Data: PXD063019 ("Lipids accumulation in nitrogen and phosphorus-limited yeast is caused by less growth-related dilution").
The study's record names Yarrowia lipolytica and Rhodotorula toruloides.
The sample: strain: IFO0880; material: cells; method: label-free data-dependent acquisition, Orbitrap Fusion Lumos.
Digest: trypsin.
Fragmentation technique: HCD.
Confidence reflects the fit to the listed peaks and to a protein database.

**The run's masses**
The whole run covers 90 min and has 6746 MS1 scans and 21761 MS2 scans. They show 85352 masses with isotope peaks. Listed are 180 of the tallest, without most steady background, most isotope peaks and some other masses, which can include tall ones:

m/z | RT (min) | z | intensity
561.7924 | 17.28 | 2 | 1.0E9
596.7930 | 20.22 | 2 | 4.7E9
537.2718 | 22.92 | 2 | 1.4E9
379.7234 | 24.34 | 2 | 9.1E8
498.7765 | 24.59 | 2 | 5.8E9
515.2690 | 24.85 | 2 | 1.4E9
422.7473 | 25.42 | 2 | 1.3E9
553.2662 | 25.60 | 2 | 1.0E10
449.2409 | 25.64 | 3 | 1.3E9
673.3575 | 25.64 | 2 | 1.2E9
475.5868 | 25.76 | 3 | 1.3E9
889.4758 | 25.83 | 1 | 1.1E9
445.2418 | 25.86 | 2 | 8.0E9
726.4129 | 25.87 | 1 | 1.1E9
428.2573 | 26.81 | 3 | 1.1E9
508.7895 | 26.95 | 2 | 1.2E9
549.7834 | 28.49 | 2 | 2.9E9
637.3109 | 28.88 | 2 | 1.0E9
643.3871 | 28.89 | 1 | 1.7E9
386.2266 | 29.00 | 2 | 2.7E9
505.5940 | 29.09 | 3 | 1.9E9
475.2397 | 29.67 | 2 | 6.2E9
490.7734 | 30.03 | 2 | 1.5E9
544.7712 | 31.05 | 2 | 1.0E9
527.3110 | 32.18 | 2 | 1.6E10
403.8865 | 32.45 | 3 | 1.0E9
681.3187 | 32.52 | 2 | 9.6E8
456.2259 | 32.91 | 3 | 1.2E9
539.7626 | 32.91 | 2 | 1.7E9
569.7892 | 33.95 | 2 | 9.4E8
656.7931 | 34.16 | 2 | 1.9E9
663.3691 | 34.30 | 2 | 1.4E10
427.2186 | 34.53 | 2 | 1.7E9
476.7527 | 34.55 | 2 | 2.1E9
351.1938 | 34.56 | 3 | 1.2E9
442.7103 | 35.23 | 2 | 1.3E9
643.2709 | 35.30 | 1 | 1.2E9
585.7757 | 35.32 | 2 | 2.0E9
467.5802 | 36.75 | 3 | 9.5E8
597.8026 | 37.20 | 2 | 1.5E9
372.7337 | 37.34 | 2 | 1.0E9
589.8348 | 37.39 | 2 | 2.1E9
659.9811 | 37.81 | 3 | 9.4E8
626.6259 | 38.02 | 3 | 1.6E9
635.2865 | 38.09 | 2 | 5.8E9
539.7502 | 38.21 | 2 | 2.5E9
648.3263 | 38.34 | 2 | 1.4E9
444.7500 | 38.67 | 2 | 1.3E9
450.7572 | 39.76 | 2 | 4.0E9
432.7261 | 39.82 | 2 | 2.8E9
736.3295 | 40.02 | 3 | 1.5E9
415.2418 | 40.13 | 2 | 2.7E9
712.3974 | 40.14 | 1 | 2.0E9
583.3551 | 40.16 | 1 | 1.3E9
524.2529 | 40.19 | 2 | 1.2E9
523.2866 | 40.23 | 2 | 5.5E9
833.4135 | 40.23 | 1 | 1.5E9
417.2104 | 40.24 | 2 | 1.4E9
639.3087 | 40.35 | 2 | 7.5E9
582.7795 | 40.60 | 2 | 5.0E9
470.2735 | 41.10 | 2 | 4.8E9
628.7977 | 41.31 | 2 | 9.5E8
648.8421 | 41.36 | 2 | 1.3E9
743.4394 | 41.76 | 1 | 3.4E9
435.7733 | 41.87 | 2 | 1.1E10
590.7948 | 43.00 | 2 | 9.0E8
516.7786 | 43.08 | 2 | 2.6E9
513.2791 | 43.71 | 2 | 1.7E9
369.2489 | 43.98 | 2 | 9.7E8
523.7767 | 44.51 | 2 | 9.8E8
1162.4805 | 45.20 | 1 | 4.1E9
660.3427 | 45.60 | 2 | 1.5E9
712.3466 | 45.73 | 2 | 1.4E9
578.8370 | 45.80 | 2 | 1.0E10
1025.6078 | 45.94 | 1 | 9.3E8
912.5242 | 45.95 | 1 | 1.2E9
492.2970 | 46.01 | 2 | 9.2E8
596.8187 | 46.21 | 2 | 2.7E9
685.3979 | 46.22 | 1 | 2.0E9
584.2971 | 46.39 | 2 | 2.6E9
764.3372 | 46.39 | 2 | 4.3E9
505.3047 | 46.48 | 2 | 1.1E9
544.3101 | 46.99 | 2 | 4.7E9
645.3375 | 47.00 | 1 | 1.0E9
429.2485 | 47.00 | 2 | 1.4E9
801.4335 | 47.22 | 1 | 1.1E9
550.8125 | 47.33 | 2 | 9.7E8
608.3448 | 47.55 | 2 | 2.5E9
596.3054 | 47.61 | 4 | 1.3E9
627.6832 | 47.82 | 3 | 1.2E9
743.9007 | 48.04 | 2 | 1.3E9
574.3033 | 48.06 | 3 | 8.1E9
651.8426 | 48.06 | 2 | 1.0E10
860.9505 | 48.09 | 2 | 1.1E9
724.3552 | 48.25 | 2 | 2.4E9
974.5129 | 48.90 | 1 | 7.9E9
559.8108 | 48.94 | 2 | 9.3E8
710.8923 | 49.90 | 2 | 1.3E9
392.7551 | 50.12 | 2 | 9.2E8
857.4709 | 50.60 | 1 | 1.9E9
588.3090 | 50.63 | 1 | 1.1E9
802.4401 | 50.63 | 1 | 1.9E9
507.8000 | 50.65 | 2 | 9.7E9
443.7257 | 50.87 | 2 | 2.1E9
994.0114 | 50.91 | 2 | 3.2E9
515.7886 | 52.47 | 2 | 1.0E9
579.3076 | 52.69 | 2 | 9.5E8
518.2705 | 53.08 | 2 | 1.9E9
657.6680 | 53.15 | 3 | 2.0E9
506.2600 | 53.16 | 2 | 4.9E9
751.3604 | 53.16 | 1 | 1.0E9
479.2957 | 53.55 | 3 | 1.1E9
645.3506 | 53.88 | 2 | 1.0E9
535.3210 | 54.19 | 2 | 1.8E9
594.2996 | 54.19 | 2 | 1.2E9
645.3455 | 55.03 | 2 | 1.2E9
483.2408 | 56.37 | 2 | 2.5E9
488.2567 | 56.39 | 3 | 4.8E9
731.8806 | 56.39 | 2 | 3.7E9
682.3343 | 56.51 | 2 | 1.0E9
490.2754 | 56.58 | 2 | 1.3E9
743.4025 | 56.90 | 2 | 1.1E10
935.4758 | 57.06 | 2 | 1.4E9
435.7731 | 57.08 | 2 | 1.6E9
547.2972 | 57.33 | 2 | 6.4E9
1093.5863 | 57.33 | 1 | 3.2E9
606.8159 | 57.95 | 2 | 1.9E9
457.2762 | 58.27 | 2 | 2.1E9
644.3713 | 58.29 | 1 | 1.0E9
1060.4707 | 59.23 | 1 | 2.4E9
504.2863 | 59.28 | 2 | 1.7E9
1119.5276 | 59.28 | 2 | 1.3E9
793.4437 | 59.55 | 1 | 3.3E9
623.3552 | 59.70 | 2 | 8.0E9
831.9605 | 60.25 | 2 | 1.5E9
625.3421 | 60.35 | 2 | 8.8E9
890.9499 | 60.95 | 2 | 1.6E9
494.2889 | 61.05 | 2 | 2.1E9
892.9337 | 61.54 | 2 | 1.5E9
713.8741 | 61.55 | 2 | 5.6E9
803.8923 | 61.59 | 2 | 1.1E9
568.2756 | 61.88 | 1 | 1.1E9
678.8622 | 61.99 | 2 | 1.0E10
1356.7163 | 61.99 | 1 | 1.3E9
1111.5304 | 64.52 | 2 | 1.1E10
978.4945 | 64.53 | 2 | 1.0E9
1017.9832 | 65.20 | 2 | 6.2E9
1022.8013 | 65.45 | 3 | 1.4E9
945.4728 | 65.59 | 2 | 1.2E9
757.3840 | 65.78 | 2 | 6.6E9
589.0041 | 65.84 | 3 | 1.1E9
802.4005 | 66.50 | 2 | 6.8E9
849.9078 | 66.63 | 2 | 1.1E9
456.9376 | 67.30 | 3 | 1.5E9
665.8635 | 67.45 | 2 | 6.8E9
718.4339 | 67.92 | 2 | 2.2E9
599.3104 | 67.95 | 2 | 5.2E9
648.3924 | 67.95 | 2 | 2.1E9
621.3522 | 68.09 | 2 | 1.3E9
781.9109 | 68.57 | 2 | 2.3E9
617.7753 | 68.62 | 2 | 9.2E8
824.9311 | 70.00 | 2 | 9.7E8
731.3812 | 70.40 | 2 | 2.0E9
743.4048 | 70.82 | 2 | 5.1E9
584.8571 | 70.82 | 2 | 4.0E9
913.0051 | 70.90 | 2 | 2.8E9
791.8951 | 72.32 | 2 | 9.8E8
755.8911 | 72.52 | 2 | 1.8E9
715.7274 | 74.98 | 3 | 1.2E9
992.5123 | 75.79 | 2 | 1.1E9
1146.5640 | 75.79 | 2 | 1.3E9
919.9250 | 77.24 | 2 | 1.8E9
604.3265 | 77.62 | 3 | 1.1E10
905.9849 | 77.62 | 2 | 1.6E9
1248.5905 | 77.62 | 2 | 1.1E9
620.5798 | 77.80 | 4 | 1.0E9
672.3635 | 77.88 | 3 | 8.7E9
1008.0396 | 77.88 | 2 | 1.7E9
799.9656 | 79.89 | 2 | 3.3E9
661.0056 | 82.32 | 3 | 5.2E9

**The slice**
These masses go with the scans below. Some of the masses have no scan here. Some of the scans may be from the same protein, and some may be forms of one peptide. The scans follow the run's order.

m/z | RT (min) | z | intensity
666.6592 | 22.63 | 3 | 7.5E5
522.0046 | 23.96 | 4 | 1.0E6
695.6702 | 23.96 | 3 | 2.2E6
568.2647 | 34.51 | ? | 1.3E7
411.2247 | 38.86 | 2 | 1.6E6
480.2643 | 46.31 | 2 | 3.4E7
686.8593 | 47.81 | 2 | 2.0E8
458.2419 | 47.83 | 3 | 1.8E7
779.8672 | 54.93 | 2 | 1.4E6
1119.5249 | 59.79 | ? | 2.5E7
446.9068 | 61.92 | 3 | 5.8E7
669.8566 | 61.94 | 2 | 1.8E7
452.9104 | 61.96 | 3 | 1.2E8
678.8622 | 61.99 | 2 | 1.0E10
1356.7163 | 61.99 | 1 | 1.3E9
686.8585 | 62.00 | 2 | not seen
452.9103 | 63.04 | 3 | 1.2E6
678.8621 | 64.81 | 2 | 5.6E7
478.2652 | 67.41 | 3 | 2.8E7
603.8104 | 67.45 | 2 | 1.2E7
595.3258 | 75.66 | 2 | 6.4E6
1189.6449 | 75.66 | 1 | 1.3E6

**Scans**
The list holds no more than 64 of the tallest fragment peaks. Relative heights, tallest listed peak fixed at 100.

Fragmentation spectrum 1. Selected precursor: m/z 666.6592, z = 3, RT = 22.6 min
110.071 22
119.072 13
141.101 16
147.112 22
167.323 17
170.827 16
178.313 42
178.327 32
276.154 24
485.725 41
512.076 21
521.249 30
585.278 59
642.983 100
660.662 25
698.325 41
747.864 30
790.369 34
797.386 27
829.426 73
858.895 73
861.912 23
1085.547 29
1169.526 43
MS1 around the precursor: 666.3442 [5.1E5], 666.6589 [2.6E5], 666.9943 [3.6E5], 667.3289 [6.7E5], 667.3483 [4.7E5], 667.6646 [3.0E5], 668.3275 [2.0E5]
Peptide matches:
1. APLHNNEHGAQPEVVEEK (99%)
Protein: Plasma membrane ATPase (FGENESH: predicted gene_4.96, A0A0K3C9M6)
Identified fragments: 642.983 = y17+++ | 858.895 = y15++ | 829.426 = y7+ | 585.278 = b11++ | 1169.526 = b11+ | 698.325 = b13++ | 485.725 = b9++ | 790.369 = y14++ | 747.864 = b14++ | 521.249 = b10++ | 1085.547 = y10+ | 797.386 = b15++ | 660.662 = parent-H2O+++ | 276.154 = y2+ | 861.912 = b16++ | 147.112 = y1+ | 110.071 = imm. H | 141.101 = a2+

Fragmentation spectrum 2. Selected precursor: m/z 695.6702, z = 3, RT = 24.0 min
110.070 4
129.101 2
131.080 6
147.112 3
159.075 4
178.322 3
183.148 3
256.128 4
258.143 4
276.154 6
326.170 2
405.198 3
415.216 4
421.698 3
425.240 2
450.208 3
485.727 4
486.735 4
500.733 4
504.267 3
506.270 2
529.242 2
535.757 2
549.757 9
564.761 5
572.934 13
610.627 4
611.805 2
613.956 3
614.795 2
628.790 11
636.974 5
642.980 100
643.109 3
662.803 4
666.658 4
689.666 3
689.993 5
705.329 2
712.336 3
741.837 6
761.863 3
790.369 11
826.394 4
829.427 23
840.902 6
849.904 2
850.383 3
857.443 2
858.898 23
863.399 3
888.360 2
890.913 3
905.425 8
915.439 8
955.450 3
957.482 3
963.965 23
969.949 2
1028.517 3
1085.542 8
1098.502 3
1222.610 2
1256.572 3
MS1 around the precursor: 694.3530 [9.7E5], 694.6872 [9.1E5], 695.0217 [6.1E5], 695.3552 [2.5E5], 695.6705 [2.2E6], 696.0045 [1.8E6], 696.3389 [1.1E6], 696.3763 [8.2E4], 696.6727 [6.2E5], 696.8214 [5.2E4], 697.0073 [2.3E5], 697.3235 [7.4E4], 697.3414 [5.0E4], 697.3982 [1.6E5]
Relative to scan 1, the neutral mass is about 87.03 Da heavier. The peaks in common include scan 1's y1+, y2+, y7+, y10+, y14++, y15++ and y17+++. Shifted by that mass, divided by the ion's charge: scan 1's b9++ to 529.242 (b10++ here), b10++ to 564.761 (b11++ here), b11+ to 1256.572 (b12+ here), b11++ to 628.790 (b12++ here), b13++ to 741.837 (b14++ here).
Peptide matches:
1. SAPLHNNEHGAQPEVVEEK (99%)
Protein: Plasma membrane ATPase (FGENESH: predicted gene_4.96, A0A0K3C9M6)
Identified fragments: 642.980 = y17+++ | 829.427 = y7+ | 963.965 = y17++ | 858.898 = y15++ | 790.369 = y14++ | 628.790 = b12++ | 1085.542 = y10+ | 905.425 = b17++ | 915.439 = y16++ | 131.080 = a2+ | 741.837 = b14++ | 276.154 = y2+ | 840.902 = b16++ | 689.993 = parent-NH3+++ | 564.761 = b11++ | 110.070 = imm. H | 610.627 = y16+++ | 415.216 = y7++ | 258.143 = y2-H2O+ | 500.733 = b9++ | 666.658 = y18+++ | 256.128 = b3+ | 159.075 = b2+ | 1028.517 = y9+ | 405.198 = y3+ | 850.383 = y15-NH3++ | 863.399 = b8+ | 1256.572 = b12+ | 147.112 = y1+ | 689.666 = parent-H2O+++ | 504.267 = y4+ | 957.482 = y8+ | 955.450 = y17-NH3++ | 529.242 = b10++ | 1222.610 = y11+ | 611.805 = y11++ | 969.949 = b18++ | 326.170 = internal-PEV | 129.101 = y1-H2O+ | 425.240 = internal-PEVV | 506.270 = b5+ | 705.329 = internal-PLHNNE

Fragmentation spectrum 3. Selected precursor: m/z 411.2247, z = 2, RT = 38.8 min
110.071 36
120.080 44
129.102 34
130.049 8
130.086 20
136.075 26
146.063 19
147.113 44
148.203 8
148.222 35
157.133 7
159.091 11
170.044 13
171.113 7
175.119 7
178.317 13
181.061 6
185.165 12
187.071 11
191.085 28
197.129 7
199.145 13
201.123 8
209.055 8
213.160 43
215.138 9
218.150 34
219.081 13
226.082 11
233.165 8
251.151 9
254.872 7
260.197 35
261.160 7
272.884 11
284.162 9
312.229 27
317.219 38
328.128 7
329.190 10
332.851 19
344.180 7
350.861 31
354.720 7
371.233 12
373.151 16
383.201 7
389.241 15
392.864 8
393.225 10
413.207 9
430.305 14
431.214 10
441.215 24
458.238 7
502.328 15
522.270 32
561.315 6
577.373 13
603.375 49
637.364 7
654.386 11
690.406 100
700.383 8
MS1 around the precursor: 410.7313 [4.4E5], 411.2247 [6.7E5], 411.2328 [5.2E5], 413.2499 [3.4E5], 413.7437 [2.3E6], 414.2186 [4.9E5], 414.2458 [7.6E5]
Peptide matches:
1. MSTIELK (99%)
Protein: Plasma membrane ATPase (FGENESH: predicted gene_4.96, A0A0K3C9M6)
Identified fragments: 690.406 = y6+ | 603.375 = y5+ | 147.113 = y1+ | 260.197 = y2+ | 129.102 = y1-H2O+ | 191.085 = a2+ | 130.086 = y1-NH3+ | 502.328 = y4+ | 389.241 = y3+ | 219.081 = b2+ | 371.233 = y3-H2O+ | 431.214 = internal-STIE | 344.180 = internal-TIE

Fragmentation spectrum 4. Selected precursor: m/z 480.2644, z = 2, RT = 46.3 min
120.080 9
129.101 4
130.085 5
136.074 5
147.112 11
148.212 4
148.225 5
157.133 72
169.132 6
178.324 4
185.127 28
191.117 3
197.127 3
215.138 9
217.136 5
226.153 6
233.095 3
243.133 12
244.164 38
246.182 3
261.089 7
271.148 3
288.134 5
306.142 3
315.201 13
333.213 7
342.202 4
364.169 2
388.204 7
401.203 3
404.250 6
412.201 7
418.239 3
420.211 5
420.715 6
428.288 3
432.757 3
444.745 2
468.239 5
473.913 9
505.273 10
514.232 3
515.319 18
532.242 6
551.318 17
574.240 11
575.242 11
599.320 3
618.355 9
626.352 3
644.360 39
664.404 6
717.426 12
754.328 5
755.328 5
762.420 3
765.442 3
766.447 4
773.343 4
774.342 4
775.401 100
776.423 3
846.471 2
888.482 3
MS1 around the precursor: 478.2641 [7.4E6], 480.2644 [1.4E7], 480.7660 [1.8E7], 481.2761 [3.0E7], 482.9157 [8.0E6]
Peptide matches:
1. ALMESLAPK (99%)
Protein: Plasma membrane ATPase (FGENESH: predicted gene_4.96, A0A0K3C9M6)
Identified fragments: 775.401 = y7+ | 157.133 = a2+ | 644.360 = y6+ | 244.164 = y2+ | 185.127 = b2+ | 515.319 = y5+ | 315.201 = y3+ | 147.112 = y1+ | 388.204 = y7++ | 261.089 = internal-ME | 532.242 = b5+ | 226.153 = y2-H2O+ | 130.085 = y1-NH3+ | 129.101 = y1-H2O+ | 401.203 = internal-ESLA | 626.352 = y6-H2O+ | 888.482 = y8+ | 233.095 = internal-ME-CO | 428.288 = y4+ | 514.232 = b5-H2O+ | 444.745 = y8++
Another precursor seems to contribute: LEVLSSVGR (2+), giving 243.133 = b2+ | 342.202 = b3+ | 418.239 = y4+ | 505.273 = y5+ | 618.355 = y6+ | 717.426 = y7+ | 846.471 = y8+

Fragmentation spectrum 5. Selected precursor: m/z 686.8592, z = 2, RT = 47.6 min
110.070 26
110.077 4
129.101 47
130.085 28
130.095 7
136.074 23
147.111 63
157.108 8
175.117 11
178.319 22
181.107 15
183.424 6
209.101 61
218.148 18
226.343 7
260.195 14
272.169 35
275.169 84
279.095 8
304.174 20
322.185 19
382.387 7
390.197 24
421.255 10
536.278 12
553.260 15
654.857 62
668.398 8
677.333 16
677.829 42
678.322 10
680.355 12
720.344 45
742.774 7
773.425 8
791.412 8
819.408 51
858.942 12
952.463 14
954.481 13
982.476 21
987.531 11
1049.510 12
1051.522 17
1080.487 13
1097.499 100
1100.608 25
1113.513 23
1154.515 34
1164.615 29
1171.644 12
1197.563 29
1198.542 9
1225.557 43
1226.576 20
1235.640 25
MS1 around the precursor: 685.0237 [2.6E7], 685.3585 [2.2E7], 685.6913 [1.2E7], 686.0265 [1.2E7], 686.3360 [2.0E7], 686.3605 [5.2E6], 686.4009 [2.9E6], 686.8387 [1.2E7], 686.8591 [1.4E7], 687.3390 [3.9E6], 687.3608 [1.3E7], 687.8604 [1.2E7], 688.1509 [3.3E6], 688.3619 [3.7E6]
Peptide matches:
1. HALVDM(+15.99)STIELK (99%)
Protein: Plasma membrane ATPase (FGENESH: predicted gene_4.96, A0A0K3C9M6)
Identified fragments: 147.111 = y1+ | 654.857 = parent-CH4SO++ | 209.101 = b2+ | 129.101 = y1-H2O+ | 1164.615 = y10+ | 130.085 = y1-NH3+ | 110.070 = imm. H | 1100.608 = y10-CH4SO+ | 1235.640 = y11+ | 1113.513 = b10+ | 304.174 = b3-H2O+ | 322.185 = b3+ | 1051.522 = y9+ | 181.107 = a2+ | 260.195 = y2+ | 952.463 = y8+ | 1049.510 = b10-CH4SO+ | 1171.644 = y11-CH4SO+ | 536.278 = b5+ | 987.531 = y9-CH4SO+ | 421.255 = b4+

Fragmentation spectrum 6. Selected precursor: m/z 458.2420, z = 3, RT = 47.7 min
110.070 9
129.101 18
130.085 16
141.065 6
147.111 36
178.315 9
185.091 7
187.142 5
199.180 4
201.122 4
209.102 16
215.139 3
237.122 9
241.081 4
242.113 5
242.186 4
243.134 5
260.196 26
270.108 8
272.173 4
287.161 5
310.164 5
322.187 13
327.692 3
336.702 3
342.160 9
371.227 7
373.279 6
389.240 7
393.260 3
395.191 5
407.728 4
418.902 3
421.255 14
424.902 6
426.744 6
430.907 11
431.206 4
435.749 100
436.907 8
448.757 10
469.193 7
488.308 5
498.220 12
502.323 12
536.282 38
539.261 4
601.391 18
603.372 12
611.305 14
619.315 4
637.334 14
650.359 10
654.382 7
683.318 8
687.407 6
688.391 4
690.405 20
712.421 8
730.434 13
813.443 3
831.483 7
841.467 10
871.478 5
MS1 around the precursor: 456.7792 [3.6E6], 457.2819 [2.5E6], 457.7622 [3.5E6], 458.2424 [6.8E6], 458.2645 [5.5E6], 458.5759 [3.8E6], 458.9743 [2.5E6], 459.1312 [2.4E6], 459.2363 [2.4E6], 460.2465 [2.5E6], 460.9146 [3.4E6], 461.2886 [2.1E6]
Same neutral mass as scan 5, at another charge and at about the same time. Recurring here: that scan's b2+, b3+, b4+, b5+, y1+ and y2+.
Peptide matches:
1. HALVDM(+15.99)STIELK (99%)
Protein: Plasma membrane ATPase (FGENESH: predicted gene_4.96, A0A0K3C9M6)
Identified fragments: 536.282 = b5+ | 147.111 = y1+ | 260.196 = y2+ | 690.405 = y6+ | 129.101 = y1-H2O+ | 209.102 = b2+ | 130.085 = y1-NH3+ | 421.255 = b4+ | 322.187 = b3+ | 502.323 = y4+ | 603.372 = y5+ | 110.070 = imm. H | 342.160 = b6++ | 436.907 = parent-CH4SO+++ | 683.318 = b6+ | 371.227 = y3-H2O+ | 389.240 = y3+ | 242.186 = y2-H2O+ | 393.260 = a4+ | 336.702 = y6-H2O++

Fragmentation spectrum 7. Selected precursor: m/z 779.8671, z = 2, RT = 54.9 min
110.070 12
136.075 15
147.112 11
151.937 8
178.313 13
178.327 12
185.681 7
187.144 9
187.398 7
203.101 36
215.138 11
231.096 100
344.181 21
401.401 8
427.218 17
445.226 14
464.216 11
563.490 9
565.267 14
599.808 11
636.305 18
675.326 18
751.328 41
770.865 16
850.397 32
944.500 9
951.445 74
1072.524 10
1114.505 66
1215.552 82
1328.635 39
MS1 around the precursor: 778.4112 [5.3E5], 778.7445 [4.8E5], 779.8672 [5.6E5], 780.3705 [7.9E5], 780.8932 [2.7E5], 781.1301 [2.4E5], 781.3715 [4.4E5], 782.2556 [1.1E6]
Peptide matches:
1. TEITYTVDATGEMK (99%)
Protein: Plasma membrane ATPase (FGENESH: predicted gene_4.96, A0A0K3C9M6)
Identified fragments: 231.096 = b2+ | 1215.552 = y11+ | 951.445 = y9+ | 1114.505 = y10+ | 751.328 = y7+ | 1328.635 = y12+ | 203.101 = a2+ | 850.397 = y8+ | 344.181 = b3+ | 636.305 = y6+ | 427.218 = b4-H2O+ | 770.865 = parent-H2O++ | 136.075 = imm. Y | 565.267 = y5+ | 445.226 = b4+ | 147.112 = y1+ | 464.216 = y4+ | 215.138 = internal-IT | 187.144 = internal-IT-CO

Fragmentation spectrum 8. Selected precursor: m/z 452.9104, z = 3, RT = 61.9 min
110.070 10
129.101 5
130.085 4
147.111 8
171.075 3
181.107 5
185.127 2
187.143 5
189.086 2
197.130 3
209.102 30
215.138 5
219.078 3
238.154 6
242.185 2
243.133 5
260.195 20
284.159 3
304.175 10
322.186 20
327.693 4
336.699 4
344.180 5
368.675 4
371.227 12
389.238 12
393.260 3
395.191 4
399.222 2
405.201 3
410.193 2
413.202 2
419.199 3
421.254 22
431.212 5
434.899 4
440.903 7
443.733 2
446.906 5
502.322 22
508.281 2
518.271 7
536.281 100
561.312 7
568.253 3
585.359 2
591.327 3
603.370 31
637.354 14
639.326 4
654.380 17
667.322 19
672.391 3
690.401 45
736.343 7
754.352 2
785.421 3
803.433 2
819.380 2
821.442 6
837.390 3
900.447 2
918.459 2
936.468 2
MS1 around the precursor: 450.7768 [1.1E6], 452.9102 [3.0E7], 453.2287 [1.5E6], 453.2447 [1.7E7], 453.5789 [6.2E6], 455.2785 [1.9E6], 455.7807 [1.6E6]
Against scan 5, this peptide measures about 15.99 Da lighter. Shared peaks include scan 5's b2+, b3+, b4+, b5+, y1+ and y2+. Shifted by that mass: scan 5's y8+ to 936.468.
Peptide matches:
1. HALVDMSTIELK (99%)
Protein: Plasma membrane ATPase (FGENESH: predicted gene_4.96, A0A0K3C9M6)
Identified fragments: 536.281 = b5+ | 690.401 = y6+ | 603.370 = y5+ | 209.102 = b2+ | 502.322 = y4+ | 421.254 = b4+ | 322.186 = b3+ | 260.195 = y2+ | 667.322 = b6+ | 389.238 = y3+ | 371.227 = y3-H2O+ | 304.175 = b3-H2O+ | 110.070 = imm. H | 147.111 = y1+ | 736.343 = b7-H2O+ | 518.271 = y9++ | 821.442 = y7+ | 431.212 = internal-STIE | 187.143 = internal-TI-CO | 344.180 = internal-TIE | 129.101 = y1-H2O+ | 446.906 = parent-H2O+++ | 181.107 = a2+ | 243.133 = internal-IE | 215.138 = internal-TI | 336.699 = y6-H2O++ | 130.085 = y1-NH3+ | 639.326 = a6+ | 368.675 = b7-H2O++ | 837.390 = b8-H2O+ | 393.260 = a4+ | 219.078 = internal-MS | 171.075 = internal-ST-H2O | 672.391 = y6-H2O+ | 419.199 = b8-H2O++ | 754.352 = b7+ | 399.222 = internal-ALVD | 242.185 = y2-H2O+ | 918.459 = y8-H2O+ | 936.468 = y8+ | 189.086 = internal-ST | 803.433 = y7-H2O+ | 185.127 = internal-AL | 585.359 = y5-H2O+

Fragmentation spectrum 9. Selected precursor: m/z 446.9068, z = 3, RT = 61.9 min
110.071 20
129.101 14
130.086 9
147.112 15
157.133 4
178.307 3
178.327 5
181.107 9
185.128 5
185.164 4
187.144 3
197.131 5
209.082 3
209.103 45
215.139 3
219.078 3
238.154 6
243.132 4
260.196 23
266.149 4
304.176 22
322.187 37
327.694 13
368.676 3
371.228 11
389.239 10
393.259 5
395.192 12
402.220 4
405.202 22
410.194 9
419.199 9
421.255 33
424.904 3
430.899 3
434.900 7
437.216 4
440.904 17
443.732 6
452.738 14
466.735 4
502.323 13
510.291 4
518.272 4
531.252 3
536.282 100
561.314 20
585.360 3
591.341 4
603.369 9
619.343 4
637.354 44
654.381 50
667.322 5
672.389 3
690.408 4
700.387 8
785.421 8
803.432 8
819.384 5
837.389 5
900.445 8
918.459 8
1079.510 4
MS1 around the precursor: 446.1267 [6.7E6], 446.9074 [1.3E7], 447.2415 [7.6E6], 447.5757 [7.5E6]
Compared with scan 8, this peptide measures about 18.01 Da lighter. The peaks in common include scan 8's b4+, b5+, b6+, y1+, y2+, y3+, y4+ and y5+. Shifted by that mass: that scan's y6+ to 672.389, y7+ to 803.432, y8+ to 918.459.
Peptide matches:
1. HALVDMS(-18.01)TIELK (85%)
Protein: Plasma membrane ATPase (FGENESH: predicted gene_4.96, A0A0K3C9M6)
Identified fragments: 536.282 = b5+ | 654.381 = y6-H2O+ | 209.103 = b2+ | 322.187 = b3+ | 421.255 = b4+ | 260.196 = y2+ | 304.176 = b3-H2O+ | 110.071 = imm. H | 440.904 = parent-H2O+++ | 147.112 = y1+ | 129.101 = y1-H2O+ | 327.694 = y6-H2O++ | 502.323 = y4+ | 371.228 = y3-H2O+ | 389.239 = y3+ | 130.086 = y1-NH3+ | 603.369 = y5+ | 410.194 = b8-H2O++ | 419.199 = b8++ | 181.107 = a2+ | 803.432 = y7+ | 785.421 = y7-H2O+ | 918.459 = y8+ | 900.445 = y8-H2O+ | 837.389 = b8+ | 667.322 = b6+ | 393.259 = a4+ | 185.128 = internal-AL | 819.384 = b8-H2O+ | 157.133 = internal-AL-CO | 518.272 = b5-H2O+ | 1079.510 = b10+ | 243.132 = internal-IE | 466.735 = b9-H2O++ | 402.220 = y7++ | 585.360 = y5-H2O+ | 187.144 = internal-TI-CO | 672.389 = y6+ | 531.252 = b10-H2O++ | 368.676 = b7++ | 215.139 = internal-TI

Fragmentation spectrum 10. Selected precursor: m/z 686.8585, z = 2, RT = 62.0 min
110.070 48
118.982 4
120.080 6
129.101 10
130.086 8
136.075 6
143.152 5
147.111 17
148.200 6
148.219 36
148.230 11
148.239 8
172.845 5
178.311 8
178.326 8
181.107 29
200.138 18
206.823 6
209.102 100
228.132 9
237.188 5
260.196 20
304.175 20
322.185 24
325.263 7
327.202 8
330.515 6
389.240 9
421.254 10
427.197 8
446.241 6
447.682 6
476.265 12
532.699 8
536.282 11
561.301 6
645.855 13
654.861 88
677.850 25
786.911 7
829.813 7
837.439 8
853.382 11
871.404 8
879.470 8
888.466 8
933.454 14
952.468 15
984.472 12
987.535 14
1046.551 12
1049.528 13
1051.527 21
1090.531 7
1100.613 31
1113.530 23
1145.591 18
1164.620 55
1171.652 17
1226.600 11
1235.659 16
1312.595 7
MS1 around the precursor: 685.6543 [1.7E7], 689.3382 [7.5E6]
Same precursor as scan 5, but 14 min later. The peaks in common include scan 5's b5+, b10+, y1+, y2+, y8+, y9+, y10+ and y11+.
Peptide matches:
1. HALVDM(+15.99)STIELK (99%)
Protein: Plasma membrane ATPase (FGENESH: predicted gene_4.96, A0A0K3C9M6)
Identified fragments: 209.102 = b2+ | 654.861 = parent-CH4SO++ | 1164.620 = y10+ | 110.070 = imm. H | 1100.613 = y10-CH4SO+ | 181.107 = a2+ | 677.850 = parent-H2O++ | 322.185 = b3+ | 1113.530 = b10+ | 1051.527 = y9+ | 260.196 = y2+ | 304.175 = b3-H2O+ | 1171.652 = y11-CH4SO+ | 147.111 = y1+ | 1235.659 = y11+ | 952.468 = y8+ | 987.535 = y9-CH4SO+ | 1049.528 = b10-CH4SO+ | 984.472 = b9+ | 536.282 = b5+ | 853.382 = b8-H2O+ | 1226.600 = b11+ | 421.254 = b4+ | 129.101 = y1-H2O+ | 389.240 = y3+ | 427.197 = b8-H2O++ | 837.439 = y7+ | 871.404 = b8+ | 888.466 = y8-CH4SO+ | 130.086 = y1-NH3+

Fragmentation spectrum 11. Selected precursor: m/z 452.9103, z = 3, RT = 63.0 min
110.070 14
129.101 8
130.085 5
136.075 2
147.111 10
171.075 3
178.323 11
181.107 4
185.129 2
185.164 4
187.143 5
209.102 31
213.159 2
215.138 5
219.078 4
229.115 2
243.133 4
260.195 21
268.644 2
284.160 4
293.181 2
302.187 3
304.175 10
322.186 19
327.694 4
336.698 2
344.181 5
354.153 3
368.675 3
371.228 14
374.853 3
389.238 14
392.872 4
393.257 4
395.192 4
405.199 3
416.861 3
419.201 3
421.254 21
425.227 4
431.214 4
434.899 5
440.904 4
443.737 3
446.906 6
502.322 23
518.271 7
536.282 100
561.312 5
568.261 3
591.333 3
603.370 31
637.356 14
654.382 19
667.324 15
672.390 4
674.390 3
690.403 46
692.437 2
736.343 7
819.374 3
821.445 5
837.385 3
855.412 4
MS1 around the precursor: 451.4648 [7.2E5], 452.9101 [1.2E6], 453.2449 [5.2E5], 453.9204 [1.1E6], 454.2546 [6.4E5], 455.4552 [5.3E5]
The same precursor as scan 8. The peaks in common include that scan's y1+, y2+, y3+, y4+, y5+, y6+, y7+ and y9++.
Peptide matches:
1. HALVDMSTIELK (99%)
Protein: Plasma membrane ATPase (FGENESH: predicted gene_4.96, A0A0K3C9M6)
Identified fragments: 536.282 = b5+ | 690.403 = y6+ | 209.102 = b2+ | 603.370 = y5+ | 502.322 = y4+ | 421.254 = b4+ | 260.195 = y2+ | 322.186 = b3+ | 667.324 = b6+ | 110.070 = imm. H | 371.228 = y3-H2O+ | 389.238 = y3+ | 147.111 = y1+ | 304.175 = b3-H2O+ | 129.101 = y1-H2O+ | 736.343 = b7-H2O+ | 518.271 = y9++ | 446.906 = parent-H2O+++ | 130.085 = y1-NH3+ | 215.138 = internal-TI | 344.181 = internal-TIE | 187.143 = internal-TI-CO | 821.445 = y7+ | 243.133 = internal-IE | 431.214 = internal-STIE | 393.257 = a4+ | 185.164 = internal-LV-CO | 672.390 = y6-H2O+ | 181.107 = a2+ | 219.078 = internal-MS | 855.412 = b8+ | 419.201 = b8-H2O++ | 368.675 = b7-H2O++ | 302.187 = y5++ | 837.385 = b8-H2O+ | 185.129 = internal-AL | 336.698 = y6-H2O++ | 268.644 = b5++ | 293.181 = y5-H2O++ | 213.159 = internal-LV

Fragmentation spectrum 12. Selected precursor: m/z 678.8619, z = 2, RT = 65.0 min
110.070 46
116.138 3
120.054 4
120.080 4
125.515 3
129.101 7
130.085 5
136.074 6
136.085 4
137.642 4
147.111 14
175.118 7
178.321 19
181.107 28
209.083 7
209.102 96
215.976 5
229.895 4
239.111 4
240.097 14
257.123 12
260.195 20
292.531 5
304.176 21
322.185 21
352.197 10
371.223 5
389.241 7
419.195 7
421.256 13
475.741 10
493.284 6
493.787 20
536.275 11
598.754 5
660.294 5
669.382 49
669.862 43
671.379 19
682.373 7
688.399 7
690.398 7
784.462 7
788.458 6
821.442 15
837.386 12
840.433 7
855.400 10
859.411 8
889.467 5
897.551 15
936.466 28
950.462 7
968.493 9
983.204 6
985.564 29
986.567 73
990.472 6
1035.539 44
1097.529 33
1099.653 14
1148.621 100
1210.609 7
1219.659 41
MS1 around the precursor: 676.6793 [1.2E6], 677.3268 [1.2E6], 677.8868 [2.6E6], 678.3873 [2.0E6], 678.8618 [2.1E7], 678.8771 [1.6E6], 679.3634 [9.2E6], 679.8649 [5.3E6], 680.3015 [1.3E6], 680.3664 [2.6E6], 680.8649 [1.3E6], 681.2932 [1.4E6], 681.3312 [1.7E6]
Same neutral mass as scan 8, in a different charge state, but 3 min later. Shared peaks include scan 8's b4+, b5+, y1+, y2+, y3+, y6+, y7+ and y8+.
Peptide matches:
1. HALVDMSTIELK (99%)
Protein: Plasma membrane ATPase (FGENESH: predicted gene_4.96, A0A0K3C9M6)
Identified fragments: 1148.621 = y10+ | 209.102 = b2+ | 110.070 = imm. H | 1035.539 = y9+ | 669.862 = parent-H2O++ | 1219.659 = y11+ | 1097.529 = b10+ | 936.466 = y8+ | 181.107 = a2+ | 322.185 = b3+ | 304.176 = b3-H2O+ | 260.195 = y2+ | 821.442 = y7+ | 147.111 = y1+ | 421.256 = b4+ | 837.386 = b8-H2O+ | 536.275 = b5+ | 475.741 = b9-H2O++ | 855.400 = b8+ | 968.493 = b9+ | 690.398 = y6+ | 389.241 = y3+ | 129.101 = y1-H2O+ | 1210.609 = b11+ | 419.195 = b8-H2O++ | 950.462 = b9-H2O+ | 371.223 = y3-H2O+ | 130.085 = y1-NH3+

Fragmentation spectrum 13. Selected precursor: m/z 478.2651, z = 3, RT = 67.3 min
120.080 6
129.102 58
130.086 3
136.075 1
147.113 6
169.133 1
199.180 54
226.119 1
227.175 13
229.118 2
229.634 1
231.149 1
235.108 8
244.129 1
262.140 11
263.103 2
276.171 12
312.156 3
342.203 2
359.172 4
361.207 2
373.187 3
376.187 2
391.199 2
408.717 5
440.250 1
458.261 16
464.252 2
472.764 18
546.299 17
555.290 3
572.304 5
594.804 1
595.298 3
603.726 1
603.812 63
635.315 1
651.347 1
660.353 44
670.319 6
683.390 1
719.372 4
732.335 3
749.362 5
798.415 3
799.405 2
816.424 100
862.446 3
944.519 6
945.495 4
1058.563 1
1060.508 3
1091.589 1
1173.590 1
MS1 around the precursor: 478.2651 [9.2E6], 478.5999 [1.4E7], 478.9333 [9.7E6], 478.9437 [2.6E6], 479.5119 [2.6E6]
Peptide matches:
1. LLDFKPFNPVDK (99%)
Protein: Plasma membrane ATPase (FGENESH: predicted gene_4.96, A0A0K3C9M6)
Identified fragments: 816.424 = y7+ | 603.812 = y10++ | 129.102 = y1-H2O+ | 199.180 = a2+ | 660.353 = y11++ | 472.764 = y8++ | 546.299 = y9++ | 458.261 = y4+ | 227.175 = b2+ | 276.171 = internal-FK | 262.140 = y2+ | 235.108 = internal-DF-CO | 670.319 = internal-PFNPVD | 120.080 = imm. F | 944.519 = y8+ | 147.113 = y1+ | 572.304 = y5+ | 408.717 = y7++ | 359.172 = internal-PFN | 719.372 = y6+ | 798.415 = y7-H2O+ | 595.298 = y10-NH3++ | 555.290 = internal-PFNPV | 130.086 = y1-NH3+ | 312.156 = internal-PVD | 464.252 = y8-NH3++ | 229.118 = internal-LD | 342.203 = b3+ | 391.199 = internal-DFK | 376.187 = internal-LDF | 263.103 = internal-DF | 799.405 = y7-NH3+ | 361.207 = y3+ | 229.634 = y4++ | 594.804 = y10-H2O++ | 440.250 = y4-H2O+ | 1091.589 = y9+ | 244.129 = y2-H2O+ | 651.347 = y11-H2O++

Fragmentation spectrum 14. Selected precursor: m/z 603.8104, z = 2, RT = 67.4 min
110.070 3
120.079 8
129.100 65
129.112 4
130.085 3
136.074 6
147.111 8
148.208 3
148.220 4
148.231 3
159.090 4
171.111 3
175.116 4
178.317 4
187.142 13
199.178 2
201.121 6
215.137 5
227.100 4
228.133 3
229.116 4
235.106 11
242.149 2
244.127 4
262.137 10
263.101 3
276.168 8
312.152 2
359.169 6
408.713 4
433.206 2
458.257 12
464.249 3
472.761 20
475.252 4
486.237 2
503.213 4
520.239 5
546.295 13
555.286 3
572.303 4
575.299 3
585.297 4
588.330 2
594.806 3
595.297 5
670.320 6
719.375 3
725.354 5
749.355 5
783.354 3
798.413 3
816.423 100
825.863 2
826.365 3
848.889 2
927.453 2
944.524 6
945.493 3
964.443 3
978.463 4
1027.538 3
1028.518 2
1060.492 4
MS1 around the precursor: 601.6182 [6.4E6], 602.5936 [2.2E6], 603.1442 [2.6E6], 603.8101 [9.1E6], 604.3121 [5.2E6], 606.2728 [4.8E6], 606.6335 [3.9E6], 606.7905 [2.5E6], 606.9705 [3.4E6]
Compared with scan 13, the neutral mass is about 226.17 Da lighter. Shared peaks include that scan's y4+, y5+, y6+, y7+, y7++, y8+, y8++ and y9++.
Peptide matches:
1. DFKPFNPVDK (99%)
Protein: Plasma membrane ATPase (FGENESH: predicted gene_4.96, A0A0K3C9M6)
Identified fragments: 816.423 = y7+ | 129.100 = y1-H2O+ | 472.761 = y8++ | 546.295 = y9++ | 458.257 = y4+ | 235.106 = a2+ | 262.137 = y2+ | 147.111 = y1+ | 276.168 = internal-FK | 120.079 = imm. F | 944.524 = y8+ | 670.320 = internal-PFNPVD | 359.169 = internal-PFN | 749.355 = b6+ | 595.297 = parent-NH3++ | 572.303 = y5+ | 1060.492 = b9+ | 244.127 = y2-H2O+ | 408.713 = y7++ | 555.286 = y5-NH3+ | 464.249 = y8-NH3++ | 719.375 = y6+ | 798.413 = y7-H2O+ | 945.493 = b8+ | 130.085 = y1-NH3+ | 594.806 = parent-H2O++ | 263.101 = b2+ | 312.152 = internal-PVD | 927.453 = b8-H2O+

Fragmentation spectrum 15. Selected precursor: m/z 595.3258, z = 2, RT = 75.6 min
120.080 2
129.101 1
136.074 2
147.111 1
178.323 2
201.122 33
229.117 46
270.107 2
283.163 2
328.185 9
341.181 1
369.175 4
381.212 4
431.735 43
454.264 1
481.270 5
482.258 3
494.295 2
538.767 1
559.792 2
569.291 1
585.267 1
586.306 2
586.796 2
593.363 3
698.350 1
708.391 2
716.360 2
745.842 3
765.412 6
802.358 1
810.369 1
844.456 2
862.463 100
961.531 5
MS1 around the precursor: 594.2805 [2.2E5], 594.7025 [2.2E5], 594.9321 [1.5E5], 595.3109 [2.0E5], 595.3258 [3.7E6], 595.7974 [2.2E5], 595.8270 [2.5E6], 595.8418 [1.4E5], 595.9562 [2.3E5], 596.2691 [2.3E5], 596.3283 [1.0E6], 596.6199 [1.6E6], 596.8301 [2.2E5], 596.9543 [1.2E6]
Peptide matches:
1. DLVPGDVISFK (99%)
Protein: Plasma membrane ATPase (FGENESH: predicted gene_4.96, A0A0K3C9M6)
Identified fragments: 862.463 = y8+ | 229.117 = b2+ | 431.735 = y8++ | 201.122 = a2+ | 328.185 = b3+ | 765.412 = y7+ | 481.270 = y9++ | 961.531 = y9+ | 381.212 = y3+ | 369.175 = internal-VPGD | 482.258 = b5+ | 593.363 = y5+ | 494.295 = y4+ | 844.456 = y8-H2O+ | 120.080 = imm. F | 708.391 = y6+ | 270.107 = internal-PGD | 147.111 = y1+ | 129.101 = y1-H2O+ | 454.264 = a5+ | 569.291 = internal-PGDVIS

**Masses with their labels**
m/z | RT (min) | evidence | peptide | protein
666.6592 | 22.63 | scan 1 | APLHNNEHGAQPEVVEEK | Plasma membrane ATPase (A0A0K3C9M6)
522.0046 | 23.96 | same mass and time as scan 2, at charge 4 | SAPLHNNEHGAQPEVVEEK | Plasma membrane ATPase (A0A0K3C9M6)
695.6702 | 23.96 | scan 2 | SAPLHNNEHGAQPEVVEEK | Plasma membrane ATPase (A0A0K3C9M6)
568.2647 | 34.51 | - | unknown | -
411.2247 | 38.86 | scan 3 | MSTIELK | Plasma membrane ATPase (A0A0K3C9M6)
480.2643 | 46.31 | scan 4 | ALMESLAPK | Plasma membrane ATPase (A0A0K3C9M6)
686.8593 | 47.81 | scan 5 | HALVDM(+15.99)STIELK | Plasma membrane ATPase (A0A0K3C9M6)
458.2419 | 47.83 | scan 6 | HALVDM(+15.99)STIELK | Plasma membrane ATPase (A0A0K3C9M6)
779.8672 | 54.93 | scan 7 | TEITYTVDATGEMK | Plasma membrane ATPase (A0A0K3C9M6)
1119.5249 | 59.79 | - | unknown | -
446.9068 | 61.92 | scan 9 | HALVDMS(-18.01)TIELK | Plasma membrane ATPase (A0A0K3C9M6)
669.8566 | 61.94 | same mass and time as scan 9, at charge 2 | HALVDMS(-18.01)TIELK | Plasma membrane ATPase (A0A0K3C9M6)
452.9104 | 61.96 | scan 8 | HALVDMSTIELK | Plasma membrane ATPase (A0A0K3C9M6)
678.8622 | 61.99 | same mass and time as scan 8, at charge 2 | HALVDMSTIELK | Plasma membrane ATPase (A0A0K3C9M6)
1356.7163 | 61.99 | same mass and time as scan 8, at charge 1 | HALVDMSTIELK | Plasma membrane ATPase (A0A0K3C9M6)
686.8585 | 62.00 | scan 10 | HALVDM(+15.99)STIELK | Plasma membrane ATPase (A0A0K3C9M6)
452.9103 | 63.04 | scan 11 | HALVDMSTIELK | Plasma membrane ATPase (A0A0K3C9M6)
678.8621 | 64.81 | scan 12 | HALVDMSTIELK | Plasma membrane ATPase (A0A0K3C9M6)
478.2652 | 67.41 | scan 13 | LLDFKPFNPVDK | Plasma membrane ATPase (A0A0K3C9M6)
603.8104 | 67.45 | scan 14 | DFKPFNPVDK | Plasma membrane ATPase (A0A0K3C9M6)
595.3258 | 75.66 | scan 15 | DLVPGDVISFK | Plasma membrane ATPase (A0A0K3C9M6)
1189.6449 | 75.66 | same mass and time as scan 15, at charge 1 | DLVPGDVISFK | Plasma membrane ATPase (A0A0K3C9M6)

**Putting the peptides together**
- Scans 1, 2, 3, 4, 5, 6, 7, 8, 9, 10, 11, 12, 13, 14 and 15: 9 peptides of Plasma membrane ATPase (FGENESH: predicted gene_4.96, A0A0K3C9M6). These scans cover residues 2-20, 66-77, 198-206, 222-232, 469-480 and 482-495 of its 1001 residues.